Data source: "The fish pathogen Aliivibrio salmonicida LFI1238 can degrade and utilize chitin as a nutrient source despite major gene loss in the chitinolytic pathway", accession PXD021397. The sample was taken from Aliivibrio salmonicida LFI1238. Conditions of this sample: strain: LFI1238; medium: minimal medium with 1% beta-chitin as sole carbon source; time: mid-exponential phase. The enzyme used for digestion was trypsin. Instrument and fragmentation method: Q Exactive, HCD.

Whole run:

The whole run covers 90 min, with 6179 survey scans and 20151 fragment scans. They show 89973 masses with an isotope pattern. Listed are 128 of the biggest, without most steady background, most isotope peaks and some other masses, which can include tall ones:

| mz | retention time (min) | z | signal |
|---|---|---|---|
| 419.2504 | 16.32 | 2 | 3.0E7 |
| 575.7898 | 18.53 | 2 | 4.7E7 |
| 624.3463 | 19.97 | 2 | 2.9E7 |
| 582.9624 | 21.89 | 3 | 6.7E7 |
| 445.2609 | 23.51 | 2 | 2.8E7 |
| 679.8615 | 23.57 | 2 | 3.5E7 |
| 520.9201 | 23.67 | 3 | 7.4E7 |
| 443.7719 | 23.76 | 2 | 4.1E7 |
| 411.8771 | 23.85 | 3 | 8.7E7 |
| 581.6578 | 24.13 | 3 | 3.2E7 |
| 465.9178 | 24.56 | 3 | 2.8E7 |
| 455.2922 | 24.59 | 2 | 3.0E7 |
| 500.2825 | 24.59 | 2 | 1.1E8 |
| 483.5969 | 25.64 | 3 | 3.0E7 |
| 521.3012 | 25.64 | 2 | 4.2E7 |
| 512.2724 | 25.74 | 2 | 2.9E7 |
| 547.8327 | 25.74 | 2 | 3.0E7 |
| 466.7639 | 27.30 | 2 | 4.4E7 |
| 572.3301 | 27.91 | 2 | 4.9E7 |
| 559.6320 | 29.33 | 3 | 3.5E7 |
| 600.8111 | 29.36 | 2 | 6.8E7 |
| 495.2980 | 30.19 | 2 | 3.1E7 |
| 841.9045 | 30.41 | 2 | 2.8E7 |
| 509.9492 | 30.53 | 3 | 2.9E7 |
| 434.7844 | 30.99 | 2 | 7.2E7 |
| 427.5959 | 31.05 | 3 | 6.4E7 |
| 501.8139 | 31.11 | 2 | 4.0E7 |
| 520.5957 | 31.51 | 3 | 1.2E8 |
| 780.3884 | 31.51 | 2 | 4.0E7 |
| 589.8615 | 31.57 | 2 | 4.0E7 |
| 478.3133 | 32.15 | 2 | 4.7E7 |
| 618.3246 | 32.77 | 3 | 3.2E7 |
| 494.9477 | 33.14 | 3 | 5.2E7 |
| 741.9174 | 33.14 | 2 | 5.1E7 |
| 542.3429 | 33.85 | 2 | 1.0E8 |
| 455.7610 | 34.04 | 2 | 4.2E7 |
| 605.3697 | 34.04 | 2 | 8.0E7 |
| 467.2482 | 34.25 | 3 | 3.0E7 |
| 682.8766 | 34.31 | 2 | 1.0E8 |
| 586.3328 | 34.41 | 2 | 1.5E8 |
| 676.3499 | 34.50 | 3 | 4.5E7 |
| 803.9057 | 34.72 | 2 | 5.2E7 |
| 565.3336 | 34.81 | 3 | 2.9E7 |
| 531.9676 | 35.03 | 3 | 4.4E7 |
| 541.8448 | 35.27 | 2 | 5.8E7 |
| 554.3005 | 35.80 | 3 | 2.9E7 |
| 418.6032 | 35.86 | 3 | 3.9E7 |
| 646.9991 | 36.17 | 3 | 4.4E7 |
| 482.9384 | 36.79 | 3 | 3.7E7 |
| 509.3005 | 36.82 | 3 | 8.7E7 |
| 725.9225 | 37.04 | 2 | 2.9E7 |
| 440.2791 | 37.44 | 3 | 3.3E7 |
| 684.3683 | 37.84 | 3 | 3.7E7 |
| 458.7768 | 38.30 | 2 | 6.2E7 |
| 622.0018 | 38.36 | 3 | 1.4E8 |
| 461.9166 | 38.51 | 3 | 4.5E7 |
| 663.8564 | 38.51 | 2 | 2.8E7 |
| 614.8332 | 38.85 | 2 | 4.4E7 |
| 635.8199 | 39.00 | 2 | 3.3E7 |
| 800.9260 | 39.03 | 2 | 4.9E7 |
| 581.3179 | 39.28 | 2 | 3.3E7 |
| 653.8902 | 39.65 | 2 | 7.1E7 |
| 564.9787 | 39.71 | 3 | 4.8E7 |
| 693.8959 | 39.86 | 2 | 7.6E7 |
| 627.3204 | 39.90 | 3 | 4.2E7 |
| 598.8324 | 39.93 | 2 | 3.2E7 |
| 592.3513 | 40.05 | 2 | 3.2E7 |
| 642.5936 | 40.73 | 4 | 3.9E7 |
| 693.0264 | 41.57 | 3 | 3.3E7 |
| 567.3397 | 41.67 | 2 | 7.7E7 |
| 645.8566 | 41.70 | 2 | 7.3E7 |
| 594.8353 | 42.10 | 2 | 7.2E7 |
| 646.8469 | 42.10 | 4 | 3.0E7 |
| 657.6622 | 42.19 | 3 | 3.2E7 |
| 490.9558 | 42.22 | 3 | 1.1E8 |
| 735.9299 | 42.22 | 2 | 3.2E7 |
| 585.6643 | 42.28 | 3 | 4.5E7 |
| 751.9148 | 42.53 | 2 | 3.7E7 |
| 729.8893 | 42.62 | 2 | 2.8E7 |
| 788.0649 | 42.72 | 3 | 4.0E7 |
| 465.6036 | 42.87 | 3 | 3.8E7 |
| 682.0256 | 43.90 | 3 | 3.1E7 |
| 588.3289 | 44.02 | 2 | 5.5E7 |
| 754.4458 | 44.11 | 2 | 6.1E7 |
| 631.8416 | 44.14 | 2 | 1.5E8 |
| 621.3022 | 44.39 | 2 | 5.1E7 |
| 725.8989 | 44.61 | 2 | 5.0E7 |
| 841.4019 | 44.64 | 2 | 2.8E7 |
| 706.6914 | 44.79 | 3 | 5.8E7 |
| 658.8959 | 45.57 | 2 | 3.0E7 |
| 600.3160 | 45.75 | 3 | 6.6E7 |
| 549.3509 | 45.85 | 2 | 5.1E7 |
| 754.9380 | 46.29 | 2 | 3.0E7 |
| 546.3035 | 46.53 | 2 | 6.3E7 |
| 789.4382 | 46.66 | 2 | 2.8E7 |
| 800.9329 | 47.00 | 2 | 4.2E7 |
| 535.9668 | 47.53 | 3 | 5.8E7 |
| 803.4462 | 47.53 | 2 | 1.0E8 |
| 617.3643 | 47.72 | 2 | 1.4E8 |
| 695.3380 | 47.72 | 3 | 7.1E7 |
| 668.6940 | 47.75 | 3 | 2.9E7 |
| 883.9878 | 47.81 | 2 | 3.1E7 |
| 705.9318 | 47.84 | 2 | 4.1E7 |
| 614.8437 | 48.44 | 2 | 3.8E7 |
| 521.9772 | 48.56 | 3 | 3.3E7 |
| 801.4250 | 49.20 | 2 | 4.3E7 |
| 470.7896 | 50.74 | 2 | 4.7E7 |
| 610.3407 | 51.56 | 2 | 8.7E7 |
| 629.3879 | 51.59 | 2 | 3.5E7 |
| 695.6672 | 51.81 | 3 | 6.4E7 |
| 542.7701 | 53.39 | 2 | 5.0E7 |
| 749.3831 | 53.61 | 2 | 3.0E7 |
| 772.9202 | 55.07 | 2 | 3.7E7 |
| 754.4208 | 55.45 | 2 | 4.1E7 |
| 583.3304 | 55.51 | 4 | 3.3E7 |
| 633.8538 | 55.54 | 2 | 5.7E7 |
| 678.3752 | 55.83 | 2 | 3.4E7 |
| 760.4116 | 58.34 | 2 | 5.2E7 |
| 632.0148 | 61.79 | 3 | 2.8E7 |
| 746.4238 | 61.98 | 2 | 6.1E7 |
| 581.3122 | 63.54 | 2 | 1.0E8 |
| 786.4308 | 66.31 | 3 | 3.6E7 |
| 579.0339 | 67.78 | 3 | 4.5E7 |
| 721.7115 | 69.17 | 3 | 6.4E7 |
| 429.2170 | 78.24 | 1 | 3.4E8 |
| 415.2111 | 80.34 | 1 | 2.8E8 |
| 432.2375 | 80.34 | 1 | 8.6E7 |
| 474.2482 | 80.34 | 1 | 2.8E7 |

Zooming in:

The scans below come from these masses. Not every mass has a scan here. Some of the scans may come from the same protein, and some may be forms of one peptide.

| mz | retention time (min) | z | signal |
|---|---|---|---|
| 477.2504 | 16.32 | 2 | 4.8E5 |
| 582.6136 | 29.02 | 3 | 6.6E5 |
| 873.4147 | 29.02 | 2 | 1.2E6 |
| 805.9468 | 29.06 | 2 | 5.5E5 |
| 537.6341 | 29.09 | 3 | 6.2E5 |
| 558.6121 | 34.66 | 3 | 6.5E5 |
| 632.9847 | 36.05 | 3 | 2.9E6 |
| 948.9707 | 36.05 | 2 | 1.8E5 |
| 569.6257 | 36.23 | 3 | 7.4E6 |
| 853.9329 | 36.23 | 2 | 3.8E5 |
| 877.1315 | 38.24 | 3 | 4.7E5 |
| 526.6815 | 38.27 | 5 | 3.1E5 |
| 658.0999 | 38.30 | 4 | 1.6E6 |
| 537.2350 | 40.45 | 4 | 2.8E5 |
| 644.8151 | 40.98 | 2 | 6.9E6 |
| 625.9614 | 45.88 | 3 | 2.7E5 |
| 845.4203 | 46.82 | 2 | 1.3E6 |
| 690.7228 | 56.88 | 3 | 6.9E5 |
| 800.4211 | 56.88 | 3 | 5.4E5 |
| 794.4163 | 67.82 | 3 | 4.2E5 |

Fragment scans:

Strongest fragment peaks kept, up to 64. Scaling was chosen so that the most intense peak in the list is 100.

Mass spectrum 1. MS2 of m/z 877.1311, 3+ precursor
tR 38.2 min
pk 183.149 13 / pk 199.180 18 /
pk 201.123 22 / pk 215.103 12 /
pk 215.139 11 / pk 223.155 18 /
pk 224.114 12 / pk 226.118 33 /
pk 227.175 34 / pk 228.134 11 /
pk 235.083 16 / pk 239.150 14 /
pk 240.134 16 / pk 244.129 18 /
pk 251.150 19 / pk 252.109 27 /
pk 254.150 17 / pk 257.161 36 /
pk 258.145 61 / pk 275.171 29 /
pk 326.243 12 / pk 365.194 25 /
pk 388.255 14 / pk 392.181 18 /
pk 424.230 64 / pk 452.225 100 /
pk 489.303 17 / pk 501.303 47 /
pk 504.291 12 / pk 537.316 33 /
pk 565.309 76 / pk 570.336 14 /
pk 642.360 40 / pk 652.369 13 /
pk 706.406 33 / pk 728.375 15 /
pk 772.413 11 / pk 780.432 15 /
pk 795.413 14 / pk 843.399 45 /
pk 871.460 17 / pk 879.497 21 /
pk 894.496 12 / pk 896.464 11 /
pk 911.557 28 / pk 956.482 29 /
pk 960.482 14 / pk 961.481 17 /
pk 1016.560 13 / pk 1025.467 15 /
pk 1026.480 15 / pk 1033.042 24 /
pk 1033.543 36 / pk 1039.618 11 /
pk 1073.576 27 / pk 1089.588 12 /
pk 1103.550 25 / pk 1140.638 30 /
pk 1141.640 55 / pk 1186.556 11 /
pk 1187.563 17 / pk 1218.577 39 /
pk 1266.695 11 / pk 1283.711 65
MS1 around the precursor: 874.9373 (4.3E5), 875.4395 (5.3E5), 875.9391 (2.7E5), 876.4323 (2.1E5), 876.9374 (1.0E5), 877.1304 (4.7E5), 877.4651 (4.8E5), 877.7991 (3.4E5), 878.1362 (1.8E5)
Ranking:
1) SLNHIYDLFDKPLGHVQYTIQK | confident
From: Tail-specific protease (prc, B6ELC6)
Peak assignments: b2 (201.123) | internal TI (215.139) | internal HI-CO (223.155) | internal NH-CO (224.114) | internal LN (228.134) | internal DK (244.129) | internal HI (251.150) | internal NH (252.109) | y2-H2O (257.161) | y2-NH3 (258.145) | y2 (275.171) | internal LNH (365.194) | y3 (388.255) | internal IYD (392.181) | a4 (424.230) | b4 (452.225) | y4 (489.303) | internal PLGHV (504.291) | a5 (537.316) | b5 (565.309) | y11++ (642.360) | y5 (652.369) | y12++ (706.406) | b6 (728.375) | y19+++ (772.413) | y6 (780.432) | b7 (843.399) | p-NH3+++ (871.460) | y7 (879.497) | b8 (956.482) | y8 (1016.560) | y17++ (1033.042) | y17++ isotope (1033.543) | y9 (1073.576) | y18++ (1089.588) | b9 (1103.550) | b10 (1218.577) | y11-NH3 (1266.695) | y11 (1283.711)

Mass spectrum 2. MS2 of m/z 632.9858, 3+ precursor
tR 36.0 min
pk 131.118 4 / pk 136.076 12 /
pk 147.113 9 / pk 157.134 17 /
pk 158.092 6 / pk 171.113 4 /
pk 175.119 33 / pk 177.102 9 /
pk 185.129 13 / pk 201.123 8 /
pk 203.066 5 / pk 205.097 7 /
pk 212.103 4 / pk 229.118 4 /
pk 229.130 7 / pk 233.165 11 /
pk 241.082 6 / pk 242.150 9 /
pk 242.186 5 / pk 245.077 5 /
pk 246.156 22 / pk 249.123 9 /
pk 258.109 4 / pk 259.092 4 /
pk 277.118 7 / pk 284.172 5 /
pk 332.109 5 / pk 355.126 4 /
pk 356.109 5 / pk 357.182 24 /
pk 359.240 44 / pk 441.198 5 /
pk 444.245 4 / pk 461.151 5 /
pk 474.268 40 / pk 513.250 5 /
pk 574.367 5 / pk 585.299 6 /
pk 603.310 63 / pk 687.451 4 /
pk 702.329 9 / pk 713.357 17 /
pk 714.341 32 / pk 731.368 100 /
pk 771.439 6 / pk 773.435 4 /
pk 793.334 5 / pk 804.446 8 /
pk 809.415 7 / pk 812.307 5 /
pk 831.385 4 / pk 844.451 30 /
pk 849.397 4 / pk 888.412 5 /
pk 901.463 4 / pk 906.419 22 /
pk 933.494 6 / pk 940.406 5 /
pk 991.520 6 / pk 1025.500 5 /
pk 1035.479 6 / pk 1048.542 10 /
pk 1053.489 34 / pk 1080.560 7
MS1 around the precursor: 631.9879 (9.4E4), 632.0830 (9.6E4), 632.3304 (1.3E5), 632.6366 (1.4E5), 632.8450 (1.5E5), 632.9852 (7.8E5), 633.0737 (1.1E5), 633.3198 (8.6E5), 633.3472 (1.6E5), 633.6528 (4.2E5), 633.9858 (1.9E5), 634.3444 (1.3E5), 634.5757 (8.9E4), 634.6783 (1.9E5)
Ranking:
1) IKSDEEFGFIQEDIAR | confident
From: Tail-specific protease (prc, B6ELC6)
Peak assignments: internal IA-CO (157.134) | y1-NH3 (158.092) | y1 (175.119) | internal FG-CO (177.102) | internal IA (185.129) | internal DI-CO (201.123) | internal SD (203.066) | internal FG (205.097) | internal DI (229.118) | y2-NH3 (229.130) | internal EE-H2O (241.082) | internal IQ (242.150) | b2 (242.186) | internal DE (245.077) | y2 (246.156) | internal EF-CO (249.123) | internal QE (258.109) | internal EE (259.092) | internal EF (277.118) | internal SDE (332.109) | y6-H2O++ (357.182) | y3 (359.240) | b4 (444.245) | internal SDEE (461.151) | y4 (474.268) | y5-H2O (585.299) | y5 (603.310) | b6 (702.329) | y6-H2O (713.357) | y6-NH3 (714.341) | y6 (731.368) | b7-H2O (831.385) | y7 (844.451) | b7 (849.397) | b8-H2O (888.412) | b8 (906.419) | y8 (991.520) | a9 (1025.500) | b9-H2O (1035.479) | y9 (1048.542) | b9 (1053.489)

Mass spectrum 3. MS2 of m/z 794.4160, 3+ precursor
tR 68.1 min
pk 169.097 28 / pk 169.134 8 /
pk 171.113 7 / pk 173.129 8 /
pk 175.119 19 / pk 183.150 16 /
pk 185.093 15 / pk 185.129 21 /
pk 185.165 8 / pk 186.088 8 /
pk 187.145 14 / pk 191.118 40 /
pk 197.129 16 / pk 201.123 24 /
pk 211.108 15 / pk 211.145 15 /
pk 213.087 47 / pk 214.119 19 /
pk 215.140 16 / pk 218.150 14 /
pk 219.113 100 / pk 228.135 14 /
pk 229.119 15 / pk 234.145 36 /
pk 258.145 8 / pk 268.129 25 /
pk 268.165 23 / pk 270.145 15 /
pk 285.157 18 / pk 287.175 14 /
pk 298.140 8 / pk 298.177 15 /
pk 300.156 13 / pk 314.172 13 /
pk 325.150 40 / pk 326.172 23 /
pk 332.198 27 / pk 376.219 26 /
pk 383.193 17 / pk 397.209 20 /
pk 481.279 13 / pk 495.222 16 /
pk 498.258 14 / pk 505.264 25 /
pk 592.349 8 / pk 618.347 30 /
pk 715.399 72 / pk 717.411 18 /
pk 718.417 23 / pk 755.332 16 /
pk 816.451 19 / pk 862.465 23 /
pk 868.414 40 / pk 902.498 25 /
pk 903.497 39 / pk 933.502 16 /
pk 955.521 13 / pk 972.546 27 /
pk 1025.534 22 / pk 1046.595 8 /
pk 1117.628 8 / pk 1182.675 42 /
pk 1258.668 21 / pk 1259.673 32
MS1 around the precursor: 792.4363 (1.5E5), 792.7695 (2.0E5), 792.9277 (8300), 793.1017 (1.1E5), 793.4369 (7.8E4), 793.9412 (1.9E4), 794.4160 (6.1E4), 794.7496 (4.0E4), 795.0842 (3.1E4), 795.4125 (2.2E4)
Ranking: no reliable match

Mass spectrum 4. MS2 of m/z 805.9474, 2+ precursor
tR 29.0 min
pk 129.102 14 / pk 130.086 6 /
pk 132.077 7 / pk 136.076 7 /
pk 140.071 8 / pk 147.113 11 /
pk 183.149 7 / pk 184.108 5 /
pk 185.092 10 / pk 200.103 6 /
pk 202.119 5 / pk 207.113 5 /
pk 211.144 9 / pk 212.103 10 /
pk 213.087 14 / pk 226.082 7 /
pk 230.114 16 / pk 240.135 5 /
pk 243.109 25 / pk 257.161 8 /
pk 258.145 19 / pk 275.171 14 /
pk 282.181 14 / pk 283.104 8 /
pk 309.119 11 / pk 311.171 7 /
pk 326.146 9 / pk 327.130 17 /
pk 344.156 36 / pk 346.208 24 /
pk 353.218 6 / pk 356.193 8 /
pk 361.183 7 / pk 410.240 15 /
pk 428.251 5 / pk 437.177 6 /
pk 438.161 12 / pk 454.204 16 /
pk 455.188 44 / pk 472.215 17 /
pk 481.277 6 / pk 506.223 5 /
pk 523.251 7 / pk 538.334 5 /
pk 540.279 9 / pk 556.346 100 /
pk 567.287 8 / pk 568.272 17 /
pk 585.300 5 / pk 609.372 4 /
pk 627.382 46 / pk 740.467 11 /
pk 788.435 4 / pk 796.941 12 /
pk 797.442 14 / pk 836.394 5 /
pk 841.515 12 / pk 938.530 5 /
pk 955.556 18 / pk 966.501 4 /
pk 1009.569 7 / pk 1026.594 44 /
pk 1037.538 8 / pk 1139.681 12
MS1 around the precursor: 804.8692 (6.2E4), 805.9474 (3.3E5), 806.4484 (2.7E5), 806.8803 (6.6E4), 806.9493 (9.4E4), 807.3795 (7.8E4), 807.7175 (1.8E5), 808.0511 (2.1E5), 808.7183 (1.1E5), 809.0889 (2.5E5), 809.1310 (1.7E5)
Ranking:
1) QTNQIANTIAPLAQK | confident
From: Tail-specific protease (prc, B6ELC6)
Peak assignments: y1-H2O (129.102) | y1-NH3 (130.086) | y1 (147.113) | internal PL-CO (183.149) | internal AQ (200.103) | a2 (202.119) | internal PL (211.144) | b2-H2O (212.103) | b2-NH3 (213.087) | b2 (230.114) | internal NQ (243.109) | y2-H2O (257.161) | y2-NH3 (258.145) | y2 (275.171) | internal IAP (282.181) | b3-H2O (326.146) | b3-NH3 (327.130) | b3 (344.156) | y3 (346.208) | internal APLA (353.218) | internal NQI (356.193) | internal PLAQ (410.240) | b4-H2O (454.204) | b4-NH3 (455.188) | b4 (472.215) | y5 (556.346) | b5-H2O (567.287) | b5-NH3 (568.272) | b5 (585.300) | y6 (627.382) | y7 (740.467) | p-H2O++ (796.941) | p-H2O++ isotope (797.442) | y8 (841.515) | y9-NH3 (938.530) | y9 (955.556) | b9-H2O (966.501) | y10-NH3 (1009.569) | y10 (1026.594) | b10-H2O (1037.538) | y11 (1139.681)

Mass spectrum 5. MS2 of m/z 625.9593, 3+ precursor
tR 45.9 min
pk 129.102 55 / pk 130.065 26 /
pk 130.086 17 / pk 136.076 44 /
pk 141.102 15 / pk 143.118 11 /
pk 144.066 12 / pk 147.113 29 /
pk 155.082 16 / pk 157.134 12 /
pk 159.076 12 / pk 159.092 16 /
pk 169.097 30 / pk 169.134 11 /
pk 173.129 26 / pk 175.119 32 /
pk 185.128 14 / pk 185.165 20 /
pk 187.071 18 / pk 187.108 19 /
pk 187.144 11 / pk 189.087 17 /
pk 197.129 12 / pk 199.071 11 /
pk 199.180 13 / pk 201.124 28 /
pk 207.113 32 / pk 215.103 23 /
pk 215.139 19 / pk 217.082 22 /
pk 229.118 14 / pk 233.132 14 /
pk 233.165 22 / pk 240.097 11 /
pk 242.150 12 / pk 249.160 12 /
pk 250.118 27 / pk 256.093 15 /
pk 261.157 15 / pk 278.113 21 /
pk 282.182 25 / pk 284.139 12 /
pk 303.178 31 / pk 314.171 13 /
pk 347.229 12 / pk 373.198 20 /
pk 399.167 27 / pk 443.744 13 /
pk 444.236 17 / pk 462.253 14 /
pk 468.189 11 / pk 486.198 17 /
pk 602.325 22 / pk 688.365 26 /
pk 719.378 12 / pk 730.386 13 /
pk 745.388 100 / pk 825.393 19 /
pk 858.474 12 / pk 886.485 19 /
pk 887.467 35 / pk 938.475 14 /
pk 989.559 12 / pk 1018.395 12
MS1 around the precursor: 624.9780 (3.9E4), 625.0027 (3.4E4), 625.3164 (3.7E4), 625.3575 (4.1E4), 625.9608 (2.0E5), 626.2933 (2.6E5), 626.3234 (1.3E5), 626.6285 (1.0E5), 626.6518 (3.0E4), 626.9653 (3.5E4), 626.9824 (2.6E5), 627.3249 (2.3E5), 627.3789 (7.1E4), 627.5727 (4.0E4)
Ranking:
1) DTGESVEDNALPWDSIK | probable
From: Tail-specific protease (prc, B6ELC6)
Peak assignments: y1-H2O (129.102) | y1-NH3 (130.086) | y1 (147.113) | imm. W (159.092) | a2 (189.087) | b2-H2O (199.071) | b2 (217.082) | b3-H2O (256.093) | internal ALP (282.182) | y3 (347.229) | y6++ (373.198) | internal PWD (399.167) | y4 (462.253) | internal PWDS (486.198) | y6 (745.388) | y7 (858.474) | b10 (1018.395)

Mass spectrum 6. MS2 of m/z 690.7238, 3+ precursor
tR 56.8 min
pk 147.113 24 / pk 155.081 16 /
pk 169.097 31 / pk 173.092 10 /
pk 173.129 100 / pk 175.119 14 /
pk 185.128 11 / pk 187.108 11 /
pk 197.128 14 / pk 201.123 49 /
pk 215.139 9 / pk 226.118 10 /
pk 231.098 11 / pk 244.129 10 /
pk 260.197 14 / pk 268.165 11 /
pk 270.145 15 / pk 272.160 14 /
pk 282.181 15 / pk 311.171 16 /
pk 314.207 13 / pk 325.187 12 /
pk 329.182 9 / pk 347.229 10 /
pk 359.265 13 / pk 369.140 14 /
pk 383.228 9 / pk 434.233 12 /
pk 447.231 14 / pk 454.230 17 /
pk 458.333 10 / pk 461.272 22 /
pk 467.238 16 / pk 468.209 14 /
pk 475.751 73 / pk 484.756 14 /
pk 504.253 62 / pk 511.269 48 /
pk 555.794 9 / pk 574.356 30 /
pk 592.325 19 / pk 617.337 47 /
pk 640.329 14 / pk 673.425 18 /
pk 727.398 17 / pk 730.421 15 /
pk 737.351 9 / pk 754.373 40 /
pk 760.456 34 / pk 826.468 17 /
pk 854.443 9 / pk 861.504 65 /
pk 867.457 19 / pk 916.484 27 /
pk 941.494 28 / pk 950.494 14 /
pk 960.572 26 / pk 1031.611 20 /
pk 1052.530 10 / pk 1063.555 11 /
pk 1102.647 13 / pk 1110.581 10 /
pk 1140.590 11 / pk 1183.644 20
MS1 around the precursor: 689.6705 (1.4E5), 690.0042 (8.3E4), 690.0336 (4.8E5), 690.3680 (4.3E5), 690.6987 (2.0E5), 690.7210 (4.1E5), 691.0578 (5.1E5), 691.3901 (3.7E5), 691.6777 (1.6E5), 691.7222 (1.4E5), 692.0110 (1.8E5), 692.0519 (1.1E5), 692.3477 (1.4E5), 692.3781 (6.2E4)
Ranking:
1) PAITEGANITAAVTSVINTVK | confident
From: Histidinol dehydrogenase (hisD, B6EJ88)
Peak assignments: y1 (147.113) | b2 (169.097) | internal TAA-H2O (226.118) | internal TAA (244.129) | internal AVT (272.160) | b3 (282.181) | internal NIT-H2O (311.171) | internal NIT (329.182) | y3 (347.229) | b4 (383.228) | y4 (461.272) | y5 (574.356) | b7 (640.329) | y6 (673.425) | b8-NH3 (737.351) | b8 (754.373) | y7 (760.456) | y8 (861.504) | b9 (867.457) | b10-H2O (950.494) | y9 (960.572) | y10 (1031.611) | y11 (1102.647) | b12 (1110.581)

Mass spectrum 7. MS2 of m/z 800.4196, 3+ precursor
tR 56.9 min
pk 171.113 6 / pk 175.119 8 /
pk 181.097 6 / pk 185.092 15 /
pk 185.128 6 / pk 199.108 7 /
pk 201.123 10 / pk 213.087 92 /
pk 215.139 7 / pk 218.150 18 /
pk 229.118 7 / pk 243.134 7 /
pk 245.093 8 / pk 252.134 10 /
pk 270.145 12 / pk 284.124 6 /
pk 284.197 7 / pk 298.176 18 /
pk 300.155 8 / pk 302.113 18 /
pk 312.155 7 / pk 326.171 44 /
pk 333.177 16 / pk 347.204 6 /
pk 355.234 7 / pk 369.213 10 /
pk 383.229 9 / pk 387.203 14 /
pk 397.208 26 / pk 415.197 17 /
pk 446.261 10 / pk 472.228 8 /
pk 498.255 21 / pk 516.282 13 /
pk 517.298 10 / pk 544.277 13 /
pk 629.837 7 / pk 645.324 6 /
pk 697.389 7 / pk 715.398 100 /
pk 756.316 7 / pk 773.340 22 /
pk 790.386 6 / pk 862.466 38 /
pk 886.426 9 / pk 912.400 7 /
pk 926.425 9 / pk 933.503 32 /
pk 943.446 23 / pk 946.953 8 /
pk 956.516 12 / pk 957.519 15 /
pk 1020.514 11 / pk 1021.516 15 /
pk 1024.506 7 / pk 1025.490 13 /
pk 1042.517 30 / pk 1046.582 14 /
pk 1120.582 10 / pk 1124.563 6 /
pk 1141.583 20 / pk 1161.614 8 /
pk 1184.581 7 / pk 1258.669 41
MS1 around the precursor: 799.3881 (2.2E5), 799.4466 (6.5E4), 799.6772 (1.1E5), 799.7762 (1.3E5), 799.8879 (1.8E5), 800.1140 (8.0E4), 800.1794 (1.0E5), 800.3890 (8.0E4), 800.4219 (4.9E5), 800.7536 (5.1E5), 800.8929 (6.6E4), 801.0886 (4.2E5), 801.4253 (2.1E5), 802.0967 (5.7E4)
Ranking:
1) IN[Deamidated]GGSTQNLGVVPDIAFPTAIDAK | confident
From: Tail-specific protease (prc, B6ELC6)
Peak assignments: internal LG (171.113) | internal PT-H2O (181.097) | internal PD-CO (185.092) | internal IA (185.128) | internal PT (199.108) | a2 (201.123) | internal PD (213.087) | y2 (218.150) | b2 (229.118) | internal PTA-H2O (252.134) | internal PTA (270.145) | internal DIA (300.155) | internal VPD (312.155) | internal PDI (326.171) | y3 (333.177) | internal PTAI (383.229) | internal PDIA (397.208) | y4 (446.261) | internal PTAID (498.255) | y5 (517.298) | internal PDIAF (544.277) | y12++ (629.837) | y7-H2O (697.389) | y7 (715.398) | b8-NH3 (756.316) | b8 (773.340) | y8 (862.466) | b9 (886.426) | b10-NH3 (926.425) | y9 (933.503) | b10 (943.446) | b11-H2O (1024.506) | b11-NH3 (1025.490) | b11 (1042.517) | y10 (1046.582) | b12-NH3 (1124.563) | b12 (1141.583) | y11 (1161.614) | y12 (1258.669)

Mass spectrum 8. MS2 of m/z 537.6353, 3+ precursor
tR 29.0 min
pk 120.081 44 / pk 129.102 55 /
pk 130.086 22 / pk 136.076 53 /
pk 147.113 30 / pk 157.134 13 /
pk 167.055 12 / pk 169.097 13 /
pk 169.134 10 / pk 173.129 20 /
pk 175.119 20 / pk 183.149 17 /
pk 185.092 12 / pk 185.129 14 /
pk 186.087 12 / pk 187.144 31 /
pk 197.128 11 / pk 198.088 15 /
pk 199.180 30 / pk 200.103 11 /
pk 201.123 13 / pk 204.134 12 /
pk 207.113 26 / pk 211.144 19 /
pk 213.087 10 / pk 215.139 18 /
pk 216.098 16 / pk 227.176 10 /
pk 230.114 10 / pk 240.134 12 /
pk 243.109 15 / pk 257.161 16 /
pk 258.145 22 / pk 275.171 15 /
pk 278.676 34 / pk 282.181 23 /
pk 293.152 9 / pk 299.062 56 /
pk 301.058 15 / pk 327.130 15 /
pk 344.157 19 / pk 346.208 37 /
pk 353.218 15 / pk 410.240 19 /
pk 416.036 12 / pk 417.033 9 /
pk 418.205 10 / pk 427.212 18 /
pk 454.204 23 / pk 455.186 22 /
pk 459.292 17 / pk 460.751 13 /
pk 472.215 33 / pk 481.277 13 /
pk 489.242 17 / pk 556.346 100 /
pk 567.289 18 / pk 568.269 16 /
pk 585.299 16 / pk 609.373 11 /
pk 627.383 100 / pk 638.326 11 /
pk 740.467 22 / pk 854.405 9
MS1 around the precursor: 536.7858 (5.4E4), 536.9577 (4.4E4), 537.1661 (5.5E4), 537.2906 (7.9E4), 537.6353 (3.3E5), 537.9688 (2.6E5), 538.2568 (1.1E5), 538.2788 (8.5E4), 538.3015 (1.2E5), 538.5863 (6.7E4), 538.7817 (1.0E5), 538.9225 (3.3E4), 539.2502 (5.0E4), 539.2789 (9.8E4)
The same neutral mass as scan 4, in a different charge state and at about the same time. The peaks in common include scan 4's b4, b5, y1, y2, y3, y5, y6 and y7.
Ranking:
1) QTNQIANTIAPLAQK | confident
From: Tail-specific protease (prc, B6ELC6)
Peak assignments: y1-H2O (129.102) | y1-NH3 (130.086) | y1 (147.113) | internal IA-CO (157.134) | internal AP (169.097) | internal PL-CO (183.149) | internal IA (185.129) | internal AN (186.087) | internal TI-CO (187.144) | internal TI-H2O (197.128) | internal TN-H2O (198.088) | internal AQ (200.103) | internal PL (211.144) | b2-NH3 (213.087) | internal TI (215.139) | internal TN (216.098) | b2 (230.114) | internal NQ (243.109) | y2-H2O (257.161) | y2-NH3 (258.145) | y2 (275.171) | y5++ (278.676) | internal IAP (282.181) | b3-NH3 (327.130) | b3 (344.157) | y3 (346.208) | internal APLA (353.218) | internal PLAQ (410.240) | b4-H2O (454.204) | b4-NH3 (455.186) | y4 (459.292) | b4 (472.215) | y5 (556.346) | b5-H2O (567.289) | b5-NH3 (568.269) | b5 (585.299) | y6 (627.383) | b6-H2O (638.326) | y7 (740.467) | b8-NH3 (854.405)

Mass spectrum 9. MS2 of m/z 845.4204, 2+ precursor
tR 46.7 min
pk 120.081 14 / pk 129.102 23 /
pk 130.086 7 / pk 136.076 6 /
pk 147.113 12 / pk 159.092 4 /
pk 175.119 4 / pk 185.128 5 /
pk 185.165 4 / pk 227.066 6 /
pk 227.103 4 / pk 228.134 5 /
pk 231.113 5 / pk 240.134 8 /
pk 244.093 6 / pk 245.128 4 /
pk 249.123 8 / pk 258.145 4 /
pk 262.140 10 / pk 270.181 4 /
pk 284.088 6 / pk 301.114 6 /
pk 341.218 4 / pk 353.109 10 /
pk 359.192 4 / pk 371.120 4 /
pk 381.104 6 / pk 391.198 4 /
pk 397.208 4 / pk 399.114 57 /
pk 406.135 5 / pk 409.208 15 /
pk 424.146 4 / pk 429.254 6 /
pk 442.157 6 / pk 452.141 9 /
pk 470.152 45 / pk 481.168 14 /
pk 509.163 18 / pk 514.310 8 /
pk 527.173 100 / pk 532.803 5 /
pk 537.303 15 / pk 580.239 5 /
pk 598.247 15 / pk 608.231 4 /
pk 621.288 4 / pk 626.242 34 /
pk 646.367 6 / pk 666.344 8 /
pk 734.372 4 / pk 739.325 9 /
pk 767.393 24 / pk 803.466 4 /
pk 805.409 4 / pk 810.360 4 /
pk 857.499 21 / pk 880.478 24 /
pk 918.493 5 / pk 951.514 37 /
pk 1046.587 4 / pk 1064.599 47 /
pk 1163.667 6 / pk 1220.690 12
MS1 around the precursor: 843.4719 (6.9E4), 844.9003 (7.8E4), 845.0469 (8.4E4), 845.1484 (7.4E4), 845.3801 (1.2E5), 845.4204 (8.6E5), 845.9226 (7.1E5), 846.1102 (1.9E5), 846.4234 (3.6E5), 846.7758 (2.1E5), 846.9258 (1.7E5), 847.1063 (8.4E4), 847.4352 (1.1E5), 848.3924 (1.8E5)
Ranking:
1) [Gln->pyro-Glu]-QDGDAGVLALTEKFDK | confident
From: Histidinol dehydrogenase (hisD, B6EJ88)
Peak assignments: imm. F (120.081) | y1-H2O (129.102) | y1-NH3 (130.086) | y1 (147.113) | internal LA (185.128) | b2 (227.066) | internal AGV (228.134) | internal EK-H2O (240.134) | internal GDA (244.093) | internal EK (258.145) | y2 (262.140) | internal GVL (270.181) | b3 (284.088) | internal GDAG (301.114) | internal AGVL (341.218) | internal TEK (359.192) | a4 (371.120) | b4-H2O (381.104) | y3-H2O (391.198) | b4 (399.114) | y3 (409.208) | a5 (442.157) | b5-H2O (452.141) | b5 (470.152) | b6-H2O (509.163) | b6 (527.173) | y9++ (532.803) | y4 (537.303) | a7 (598.247) | b7-H2O (608.231) | b7 (626.242) | y12++ (646.367) | y5 (666.344) | b8 (739.325) | y6 (767.393) | b9 (810.360) | y7 (880.478) | y8 (951.514) | y9-H2O (1046.587) | y9 (1064.599) | y10 (1163.667) | y11 (1220.690)

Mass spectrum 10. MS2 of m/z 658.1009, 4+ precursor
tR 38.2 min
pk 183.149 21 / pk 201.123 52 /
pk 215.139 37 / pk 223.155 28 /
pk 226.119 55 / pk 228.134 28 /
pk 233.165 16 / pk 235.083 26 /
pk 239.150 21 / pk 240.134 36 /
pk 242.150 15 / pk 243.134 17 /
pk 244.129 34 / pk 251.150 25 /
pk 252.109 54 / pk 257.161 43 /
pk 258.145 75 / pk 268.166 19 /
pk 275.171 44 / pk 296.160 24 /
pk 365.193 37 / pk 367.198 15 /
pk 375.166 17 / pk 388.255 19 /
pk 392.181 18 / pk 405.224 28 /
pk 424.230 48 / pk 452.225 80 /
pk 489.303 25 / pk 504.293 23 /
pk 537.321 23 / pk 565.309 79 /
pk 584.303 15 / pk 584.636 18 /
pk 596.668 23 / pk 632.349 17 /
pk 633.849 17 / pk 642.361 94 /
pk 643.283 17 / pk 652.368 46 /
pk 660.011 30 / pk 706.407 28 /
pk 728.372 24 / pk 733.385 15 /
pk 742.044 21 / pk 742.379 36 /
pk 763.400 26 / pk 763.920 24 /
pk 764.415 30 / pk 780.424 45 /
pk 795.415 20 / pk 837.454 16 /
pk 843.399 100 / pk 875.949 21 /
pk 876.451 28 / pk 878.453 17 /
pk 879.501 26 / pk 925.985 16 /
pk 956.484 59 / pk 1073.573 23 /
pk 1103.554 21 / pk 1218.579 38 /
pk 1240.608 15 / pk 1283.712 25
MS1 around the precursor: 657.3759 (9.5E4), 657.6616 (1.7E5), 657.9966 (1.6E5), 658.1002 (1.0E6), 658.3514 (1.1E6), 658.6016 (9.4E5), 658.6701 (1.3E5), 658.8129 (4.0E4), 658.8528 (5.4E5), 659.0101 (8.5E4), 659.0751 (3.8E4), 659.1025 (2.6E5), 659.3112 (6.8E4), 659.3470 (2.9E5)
The same neutral mass as scan 1, at another charge and at about the same time. The peaks in common include that scan's y4, y5, y6, y7, y9, y11, y11++ and y12++.
Ranking:
1) SLNHIYDLFDKPLGHVQYTIQK | confident
From: Tail-specific protease (prc, B6ELC6)
Peak assignments: b2 (201.123) | internal TI (215.139) | internal HI-CO (223.155) | internal LN (228.134) | internal IQ (242.150) | internal DK (244.129) | internal HI (251.150) | internal NH (252.109) | y2-H2O (257.161) | y2-NH3 (258.145) | internal PLG (268.166) | y2 (275.171) | internal LNH (365.193) | y3 (388.255) | internal IYD (392.181) | internal PLGH (405.224) | a4 (424.230) | b4 (452.225) | y4 (489.303) | internal PLGHV (504.293) | b5 (565.309) | b15+++ (584.303) | b15+++ isotope (584.636) | internal PLGHVQ (632.349) | y11-NH3++ (633.849) | y11++ (642.361) | y5 (652.368) | b17+++ (660.011) | y12++ (706.407) | b6 (728.372) | y6-NH3 (763.400) | y13++ (763.920) | y13++ isotope (764.415) | y6 (780.424) | y14++ (837.454) | b7 (843.399) | b15++ (875.949) | b15++ isotope (876.451) | y7 (879.501) | b8 (956.484) | y9 (1073.573) | b9 (1103.554) | b10 (1218.579) | y11 (1283.712)

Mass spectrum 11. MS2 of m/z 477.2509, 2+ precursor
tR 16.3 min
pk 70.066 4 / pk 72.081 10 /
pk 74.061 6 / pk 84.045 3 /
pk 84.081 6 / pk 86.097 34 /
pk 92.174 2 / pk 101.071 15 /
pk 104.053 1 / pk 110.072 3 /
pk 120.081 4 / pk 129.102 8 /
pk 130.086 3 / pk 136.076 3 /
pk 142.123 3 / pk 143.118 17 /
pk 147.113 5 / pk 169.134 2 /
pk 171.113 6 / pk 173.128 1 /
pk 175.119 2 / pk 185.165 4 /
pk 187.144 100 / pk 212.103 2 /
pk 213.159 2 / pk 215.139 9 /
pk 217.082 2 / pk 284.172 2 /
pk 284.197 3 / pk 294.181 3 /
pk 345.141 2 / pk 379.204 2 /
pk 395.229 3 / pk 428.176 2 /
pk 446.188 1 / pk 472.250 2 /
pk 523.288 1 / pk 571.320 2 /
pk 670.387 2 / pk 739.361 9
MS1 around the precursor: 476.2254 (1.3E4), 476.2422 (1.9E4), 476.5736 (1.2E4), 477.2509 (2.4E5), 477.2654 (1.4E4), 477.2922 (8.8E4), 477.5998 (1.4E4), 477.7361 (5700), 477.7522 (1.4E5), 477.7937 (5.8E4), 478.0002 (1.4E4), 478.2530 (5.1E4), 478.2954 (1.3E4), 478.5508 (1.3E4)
Ranking:
1) TISEQTFK | confident
From: Lipoprotein (VSAL_I1969, B6EH72)
Peak assignments: a1 (74.061) | imm. E-H2O (84.045) | imm. K-NH3 (84.081) | imm. L/I (86.097) | imm. Q (101.071) | imm. F (120.081) | y1-H2O (129.102) | y1-NH3 (130.086) | y1 (147.113) | a2 (187.144) | b2 (215.139) | internal SE (217.082) | y2 (294.181) | internal SEQ (345.141) | y3 (395.229) | internal SEQT (446.188) | y4 (523.288) | y6 (739.361)
Likely also present: GILVVTSHK [z=2] - b2 (171.113) | y2 (284.172) | b3 (284.197) | y4 (472.250) | y5 (571.320) | y6 (670.387)

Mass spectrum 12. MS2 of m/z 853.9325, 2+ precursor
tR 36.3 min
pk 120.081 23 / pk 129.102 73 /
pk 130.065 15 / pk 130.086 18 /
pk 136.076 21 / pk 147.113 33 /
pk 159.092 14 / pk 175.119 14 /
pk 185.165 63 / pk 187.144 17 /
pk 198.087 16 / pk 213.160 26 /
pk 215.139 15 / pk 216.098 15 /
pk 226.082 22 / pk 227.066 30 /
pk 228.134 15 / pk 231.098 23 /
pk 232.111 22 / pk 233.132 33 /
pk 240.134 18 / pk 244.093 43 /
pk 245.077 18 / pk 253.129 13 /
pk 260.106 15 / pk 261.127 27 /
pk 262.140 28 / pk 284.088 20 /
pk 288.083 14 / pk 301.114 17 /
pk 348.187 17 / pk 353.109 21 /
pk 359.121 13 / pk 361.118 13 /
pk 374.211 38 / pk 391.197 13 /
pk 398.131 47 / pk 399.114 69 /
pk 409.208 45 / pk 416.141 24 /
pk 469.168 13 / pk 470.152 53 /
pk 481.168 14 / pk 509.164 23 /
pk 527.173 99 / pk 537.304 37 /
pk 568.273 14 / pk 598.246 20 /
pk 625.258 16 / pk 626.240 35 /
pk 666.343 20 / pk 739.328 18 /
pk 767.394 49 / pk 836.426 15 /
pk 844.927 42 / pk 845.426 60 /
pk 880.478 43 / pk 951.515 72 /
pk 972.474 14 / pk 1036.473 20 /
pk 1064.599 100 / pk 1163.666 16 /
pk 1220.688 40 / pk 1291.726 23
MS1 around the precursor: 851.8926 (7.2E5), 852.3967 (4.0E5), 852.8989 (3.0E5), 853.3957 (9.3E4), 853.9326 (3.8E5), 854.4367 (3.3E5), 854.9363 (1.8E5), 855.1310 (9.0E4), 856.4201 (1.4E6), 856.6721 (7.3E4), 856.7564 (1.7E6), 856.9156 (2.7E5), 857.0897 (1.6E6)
Against scan 9, the neutral mass is about 17.02 Da heavier. Recurring here: scan 9's y4, y5, y6, y7, y8, y9, y10 and y11. Shifted by that mass: that scan's b2 to 244.093, b3 to 301.114, b4 to 416.141.
Ranking:
1) QDGDAGVLALTEKFDK | confident
From: Histidinol dehydrogenase (hisD, B6EJ88)
Peak assignments: imm. F (120.081) | y1-H2O (129.102) | y1-NH3 (130.086) | y1 (147.113) | internal VL-CO (185.165) | internal LT-CO (187.144) | internal VL (213.160) | internal LT (215.139) | a2 (216.098) | b2-H2O (226.082) | b2-NH3 (227.066) | internal AGV (228.134) | internal TE (231.098) | b2 (244.093) | y2 (262.140) | b3-NH3 (284.088) | internal DGD (288.083) | b3 (301.114) | internal DGDA (359.121) | y3-H2O (391.197) | b4-H2O (398.131) | b4-NH3 (399.114) | y3 (409.208) | b4 (416.141) | b5-H2O (469.168) | b5-NH3 (470.152) | b6-NH3 (527.173) | y4 (537.304) | b7-H2O (625.258) | b7-NH3 (626.240) | y5 (666.343) | b8-NH3 (739.328) | y6 (767.394) | p-H2O++ (844.927) | p-NH3++ (845.426) | y7 (880.478) | y8 (951.515) | y9 (1064.599) | y10 (1163.666) | y11 (1220.688) | y12 (1291.726)

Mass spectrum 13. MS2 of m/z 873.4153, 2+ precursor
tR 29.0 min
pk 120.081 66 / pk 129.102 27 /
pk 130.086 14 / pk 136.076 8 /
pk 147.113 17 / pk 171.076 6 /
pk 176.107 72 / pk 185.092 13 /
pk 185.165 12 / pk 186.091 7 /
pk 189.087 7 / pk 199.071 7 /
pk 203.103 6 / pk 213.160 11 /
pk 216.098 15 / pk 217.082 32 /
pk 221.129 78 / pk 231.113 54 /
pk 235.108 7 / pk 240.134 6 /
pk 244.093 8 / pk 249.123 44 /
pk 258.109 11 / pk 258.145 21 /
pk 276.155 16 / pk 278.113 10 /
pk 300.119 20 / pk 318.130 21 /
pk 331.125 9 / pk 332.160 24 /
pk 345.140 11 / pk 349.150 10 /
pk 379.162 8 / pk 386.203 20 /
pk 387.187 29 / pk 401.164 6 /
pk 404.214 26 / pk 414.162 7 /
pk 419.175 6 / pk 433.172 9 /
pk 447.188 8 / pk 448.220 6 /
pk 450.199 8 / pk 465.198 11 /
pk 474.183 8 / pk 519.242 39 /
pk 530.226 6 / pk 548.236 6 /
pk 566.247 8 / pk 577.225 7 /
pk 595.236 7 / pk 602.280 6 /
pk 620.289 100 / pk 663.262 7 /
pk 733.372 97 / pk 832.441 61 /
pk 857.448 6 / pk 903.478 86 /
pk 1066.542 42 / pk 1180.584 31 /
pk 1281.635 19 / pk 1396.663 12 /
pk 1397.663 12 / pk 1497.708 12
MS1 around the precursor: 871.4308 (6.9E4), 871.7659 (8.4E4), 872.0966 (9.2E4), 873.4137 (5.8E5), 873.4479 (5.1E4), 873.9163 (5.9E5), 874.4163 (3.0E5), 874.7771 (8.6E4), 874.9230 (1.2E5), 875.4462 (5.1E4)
Ranking:
1) FTTDTNYAVITDQEK | confident
From: Lipoprotein (VSAL_I1969, B6EH72)
Peak assignments: imm. F (120.081) | y1-H2O (129.102) | y1-NH3 (130.086) | imm. Y (136.076) | y1 (147.113) | internal TT-H2O (185.092) | internal VI-CO (185.165) | internal TD-CO (189.087) | internal TD-H2O (199.071) | internal TT (203.103) | internal VI (213.160) | internal TN (216.098) | internal TD (217.082) | a2 (221.129) | b2-H2O (231.113) | internal YA (235.108) | internal DQ (244.093) | b2 (249.123) | internal QE (258.109) | y2-H2O (258.145) | y2 (276.155) | internal NY (278.113) | internal TTD-H2O (300.119) | internal TTD (318.130) | internal DTN (331.125) | b3-H2O (332.160) | internal TDQ (345.140) | internal NYA (349.150) | internal TNY (379.162) | y3-H2O (386.203) | y3-NH3 (387.187) | y3 (404.214) | internal TTDT (419.175) | b4-H2O (447.188) | internal NYAV (448.220) | internal TNYA (450.199) | b4 (465.198) | internal TDQE (474.183) | y4 (519.242) | b5-H2O (548.236) | b5 (566.247) | y5-H2O (602.280) | y5 (620.289) | b6-NH3 (663.262) | y6 (733.372) | y7 (832.441) | y8 (903.478) | y9 (1066.542) | y10 (1180.584) | y11 (1281.635) | y12 (1396.663) | y12 isotope (1397.663) | y13 (1497.708)

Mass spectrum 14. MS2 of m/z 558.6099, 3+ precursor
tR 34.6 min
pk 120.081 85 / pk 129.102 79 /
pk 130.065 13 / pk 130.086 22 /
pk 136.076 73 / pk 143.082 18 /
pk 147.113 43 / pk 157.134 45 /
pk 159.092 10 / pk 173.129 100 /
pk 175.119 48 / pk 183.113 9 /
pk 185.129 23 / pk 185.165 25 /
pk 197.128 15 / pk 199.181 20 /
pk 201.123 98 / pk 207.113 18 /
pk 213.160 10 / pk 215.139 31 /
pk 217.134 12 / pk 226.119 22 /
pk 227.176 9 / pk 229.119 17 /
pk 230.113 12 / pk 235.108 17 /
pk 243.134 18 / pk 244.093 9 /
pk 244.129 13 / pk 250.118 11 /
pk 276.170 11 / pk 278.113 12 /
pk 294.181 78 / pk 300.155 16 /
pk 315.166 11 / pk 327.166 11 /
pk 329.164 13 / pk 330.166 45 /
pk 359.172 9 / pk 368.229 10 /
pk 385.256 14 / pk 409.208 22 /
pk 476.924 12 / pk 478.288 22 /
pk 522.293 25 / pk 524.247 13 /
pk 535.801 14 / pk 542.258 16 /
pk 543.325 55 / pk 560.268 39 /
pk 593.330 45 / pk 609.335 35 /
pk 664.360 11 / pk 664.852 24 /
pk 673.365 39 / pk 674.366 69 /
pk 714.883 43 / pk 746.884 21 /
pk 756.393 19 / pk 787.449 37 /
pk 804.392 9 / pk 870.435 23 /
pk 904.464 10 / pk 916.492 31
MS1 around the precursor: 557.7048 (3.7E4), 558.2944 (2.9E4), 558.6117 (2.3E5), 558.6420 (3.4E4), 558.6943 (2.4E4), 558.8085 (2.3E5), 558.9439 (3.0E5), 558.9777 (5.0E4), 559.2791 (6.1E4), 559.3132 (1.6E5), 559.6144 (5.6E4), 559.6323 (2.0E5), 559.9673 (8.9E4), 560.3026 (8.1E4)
Ranking:
1) AADKSSPFNYALDFK | confident
From: Lipoprotein (VSAL_I1969, B6EH72)
Peak assignments: imm. F (120.081) | y1-H2O (129.102) | y1-NH3 (130.086) | imm. Y (136.076) | b2 (143.082) | y1 (147.113) | a3 (230.113) | y2-H2O (276.170) | y2 (294.181) | internal ALD (300.155) | internal ADK (315.166) | b7++ (329.164) | internal PFN (359.172) | y3 (409.208) | y4 (522.293) | b6-H2O (542.258) | b6 (560.268) | y5 (593.330) | y6 (756.393) | b8 (804.392) | y7 (870.435)

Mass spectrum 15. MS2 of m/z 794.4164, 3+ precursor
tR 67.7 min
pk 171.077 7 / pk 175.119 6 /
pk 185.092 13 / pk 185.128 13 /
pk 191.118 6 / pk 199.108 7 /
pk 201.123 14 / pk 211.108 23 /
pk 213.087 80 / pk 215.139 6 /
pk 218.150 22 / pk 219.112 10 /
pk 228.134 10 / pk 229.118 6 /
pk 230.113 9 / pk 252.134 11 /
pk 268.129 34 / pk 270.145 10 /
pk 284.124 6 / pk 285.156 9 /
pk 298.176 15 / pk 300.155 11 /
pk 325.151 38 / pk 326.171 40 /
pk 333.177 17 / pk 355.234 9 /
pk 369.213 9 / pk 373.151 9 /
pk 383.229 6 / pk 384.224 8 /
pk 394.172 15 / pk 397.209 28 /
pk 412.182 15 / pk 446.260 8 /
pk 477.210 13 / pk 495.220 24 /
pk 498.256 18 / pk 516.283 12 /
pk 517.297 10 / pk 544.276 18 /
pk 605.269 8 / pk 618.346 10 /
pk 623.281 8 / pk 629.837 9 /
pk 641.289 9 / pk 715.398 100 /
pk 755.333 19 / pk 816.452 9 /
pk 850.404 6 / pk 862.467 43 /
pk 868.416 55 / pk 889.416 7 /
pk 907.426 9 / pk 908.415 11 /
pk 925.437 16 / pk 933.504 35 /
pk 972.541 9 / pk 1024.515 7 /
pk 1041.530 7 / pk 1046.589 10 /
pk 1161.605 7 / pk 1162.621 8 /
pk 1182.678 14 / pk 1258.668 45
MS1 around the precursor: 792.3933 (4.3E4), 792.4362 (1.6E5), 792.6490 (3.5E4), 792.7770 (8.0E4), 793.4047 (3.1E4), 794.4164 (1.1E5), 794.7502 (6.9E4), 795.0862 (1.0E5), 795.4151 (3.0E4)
Ranking: no reliable match

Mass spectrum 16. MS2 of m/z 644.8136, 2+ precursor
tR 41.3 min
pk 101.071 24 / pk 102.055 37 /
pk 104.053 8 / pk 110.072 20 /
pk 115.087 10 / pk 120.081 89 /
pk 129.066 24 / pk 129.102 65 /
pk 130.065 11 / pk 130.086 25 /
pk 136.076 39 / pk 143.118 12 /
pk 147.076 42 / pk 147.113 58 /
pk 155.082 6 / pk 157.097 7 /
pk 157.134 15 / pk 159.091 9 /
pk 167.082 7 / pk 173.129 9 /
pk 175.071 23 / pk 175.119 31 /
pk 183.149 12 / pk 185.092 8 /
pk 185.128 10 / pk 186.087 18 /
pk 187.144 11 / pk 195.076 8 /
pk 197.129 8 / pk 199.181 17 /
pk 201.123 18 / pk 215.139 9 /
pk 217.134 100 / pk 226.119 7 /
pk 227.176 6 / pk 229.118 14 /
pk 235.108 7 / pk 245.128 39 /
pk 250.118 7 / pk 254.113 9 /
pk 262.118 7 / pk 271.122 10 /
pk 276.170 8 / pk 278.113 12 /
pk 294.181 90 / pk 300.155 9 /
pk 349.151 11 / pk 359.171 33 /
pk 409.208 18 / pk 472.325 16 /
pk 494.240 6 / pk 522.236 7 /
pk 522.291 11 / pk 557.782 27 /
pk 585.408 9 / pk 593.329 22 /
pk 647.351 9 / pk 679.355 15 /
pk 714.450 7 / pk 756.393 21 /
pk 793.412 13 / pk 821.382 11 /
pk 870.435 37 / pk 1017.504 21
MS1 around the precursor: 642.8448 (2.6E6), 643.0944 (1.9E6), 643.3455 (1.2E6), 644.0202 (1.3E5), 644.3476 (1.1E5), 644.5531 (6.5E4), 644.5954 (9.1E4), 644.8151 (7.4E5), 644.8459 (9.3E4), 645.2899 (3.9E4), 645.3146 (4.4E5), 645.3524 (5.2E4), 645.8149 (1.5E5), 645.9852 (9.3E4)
Against scan 14, the neutral mass is about 385.20 Da lighter. Recurring here: that scan's y1, y2, y3, y4, y5, y6 and y7. Moved by the same mass: scan 14's b6 to 175.071 (b2 here).
Ranking:
1) SSPFNYALDFK | confident
From: Lipoprotein (VSAL_I1969, B6EH72)
Peak assignments: imm. F (120.081) | y1-H2O (129.102) | y1-NH3 (130.086) | imm. Y (136.076) | a2 (147.076) | y1 (147.113) | internal SP-CO (157.097) | internal AL-CO (157.134) | internal SP-H2O (167.082) | b2 (175.071) | internal SP (185.092) | internal AL (185.128) | internal LD-CO (201.123) | internal PF-CO (217.134) | internal LD (229.118) | internal YA (235.108) | internal PF (245.128) | internal NY-CO (250.118) | b3-H2O (254.113) | internal FN (262.118) | y2-H2O (276.170) | internal NY (278.113) | y2 (294.181) | internal ALD (300.155) | internal NYA (349.151) | internal PFN (359.171) | y3 (409.208) | internal PFNY (522.236) | y4 (522.291) | y9++ (557.782) | y5 (593.329) | y6 (756.393) | y7 (870.435) | y8 (1017.504)

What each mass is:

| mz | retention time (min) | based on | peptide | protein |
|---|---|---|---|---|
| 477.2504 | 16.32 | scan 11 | TISEQTFK | Lipoprotein (B6EH72) |
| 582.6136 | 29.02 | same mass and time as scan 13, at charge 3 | FTTDTNYAVITDQEK | Lipoprotein (B6EH72) |
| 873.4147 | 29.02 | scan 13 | FTTDTNYAVITDQEK | Lipoprotein (B6EH72) |
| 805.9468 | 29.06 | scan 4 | QTNQIANTIAPLAQK | prc |
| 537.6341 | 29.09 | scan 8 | QTNQIANTIAPLAQK | prc |
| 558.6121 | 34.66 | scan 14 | AADKSSPFNYALDFK | Lipoprotein (B6EH72) |
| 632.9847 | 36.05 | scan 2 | IKSDEEFGFIQEDIAR | prc |
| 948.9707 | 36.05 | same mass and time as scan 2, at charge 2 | IKSDEEFGFIQEDIAR | prc |
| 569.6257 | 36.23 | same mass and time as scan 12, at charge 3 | QDGDAGVLALTEKFDK | hisD |
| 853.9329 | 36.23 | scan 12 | QDGDAGVLALTEKFDK | hisD |
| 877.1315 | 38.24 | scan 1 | SLNHIYDLFDKPLGHVQYTIQK | prc |
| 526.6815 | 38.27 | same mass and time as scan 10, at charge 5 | SLNHIYDLFDKPLGHVQYTIQK | prc |
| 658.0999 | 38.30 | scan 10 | SLNHIYDLFDKPLGHVQYTIQK | prc |
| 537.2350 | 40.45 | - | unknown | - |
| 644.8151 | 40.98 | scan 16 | SSPFNYALDFK | Lipoprotein (B6EH72) |
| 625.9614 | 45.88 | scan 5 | DTGESVEDNALPWDSIK | prc |
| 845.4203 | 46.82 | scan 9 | [Gln->pyro-Glu]-QDGDAGVLALTEKFDK | hisD |
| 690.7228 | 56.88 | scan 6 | PAITEGANITAAVTSVINTVK | hisD |
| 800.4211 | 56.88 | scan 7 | IN[Deamidated]GGSTQNLGVVPDIAFPTAIDAK | prc |
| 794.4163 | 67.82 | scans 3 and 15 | unknown | - |

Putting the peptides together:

- Scans 1, 2, 4, 5, 7, 8 and 10: 5 peptides of Tail-specific protease (prc, B6ELC6). These scans cover residues 491-512, 516-556, 562-576 and 581-596 of its 672 residues.
- Scans 6, 9 and 12: 2 peptides of Histidinol dehydrogenase (hisD, B6EJ88). These scans cover residues 21-57 of its 431 residues.
- Scans 11, 13, 14 and 16: 4 peptides of Lipoprotein (VSAL_I1969, B6EH72). These scans cover residues 89-111 and 135-149 of its 162 residues.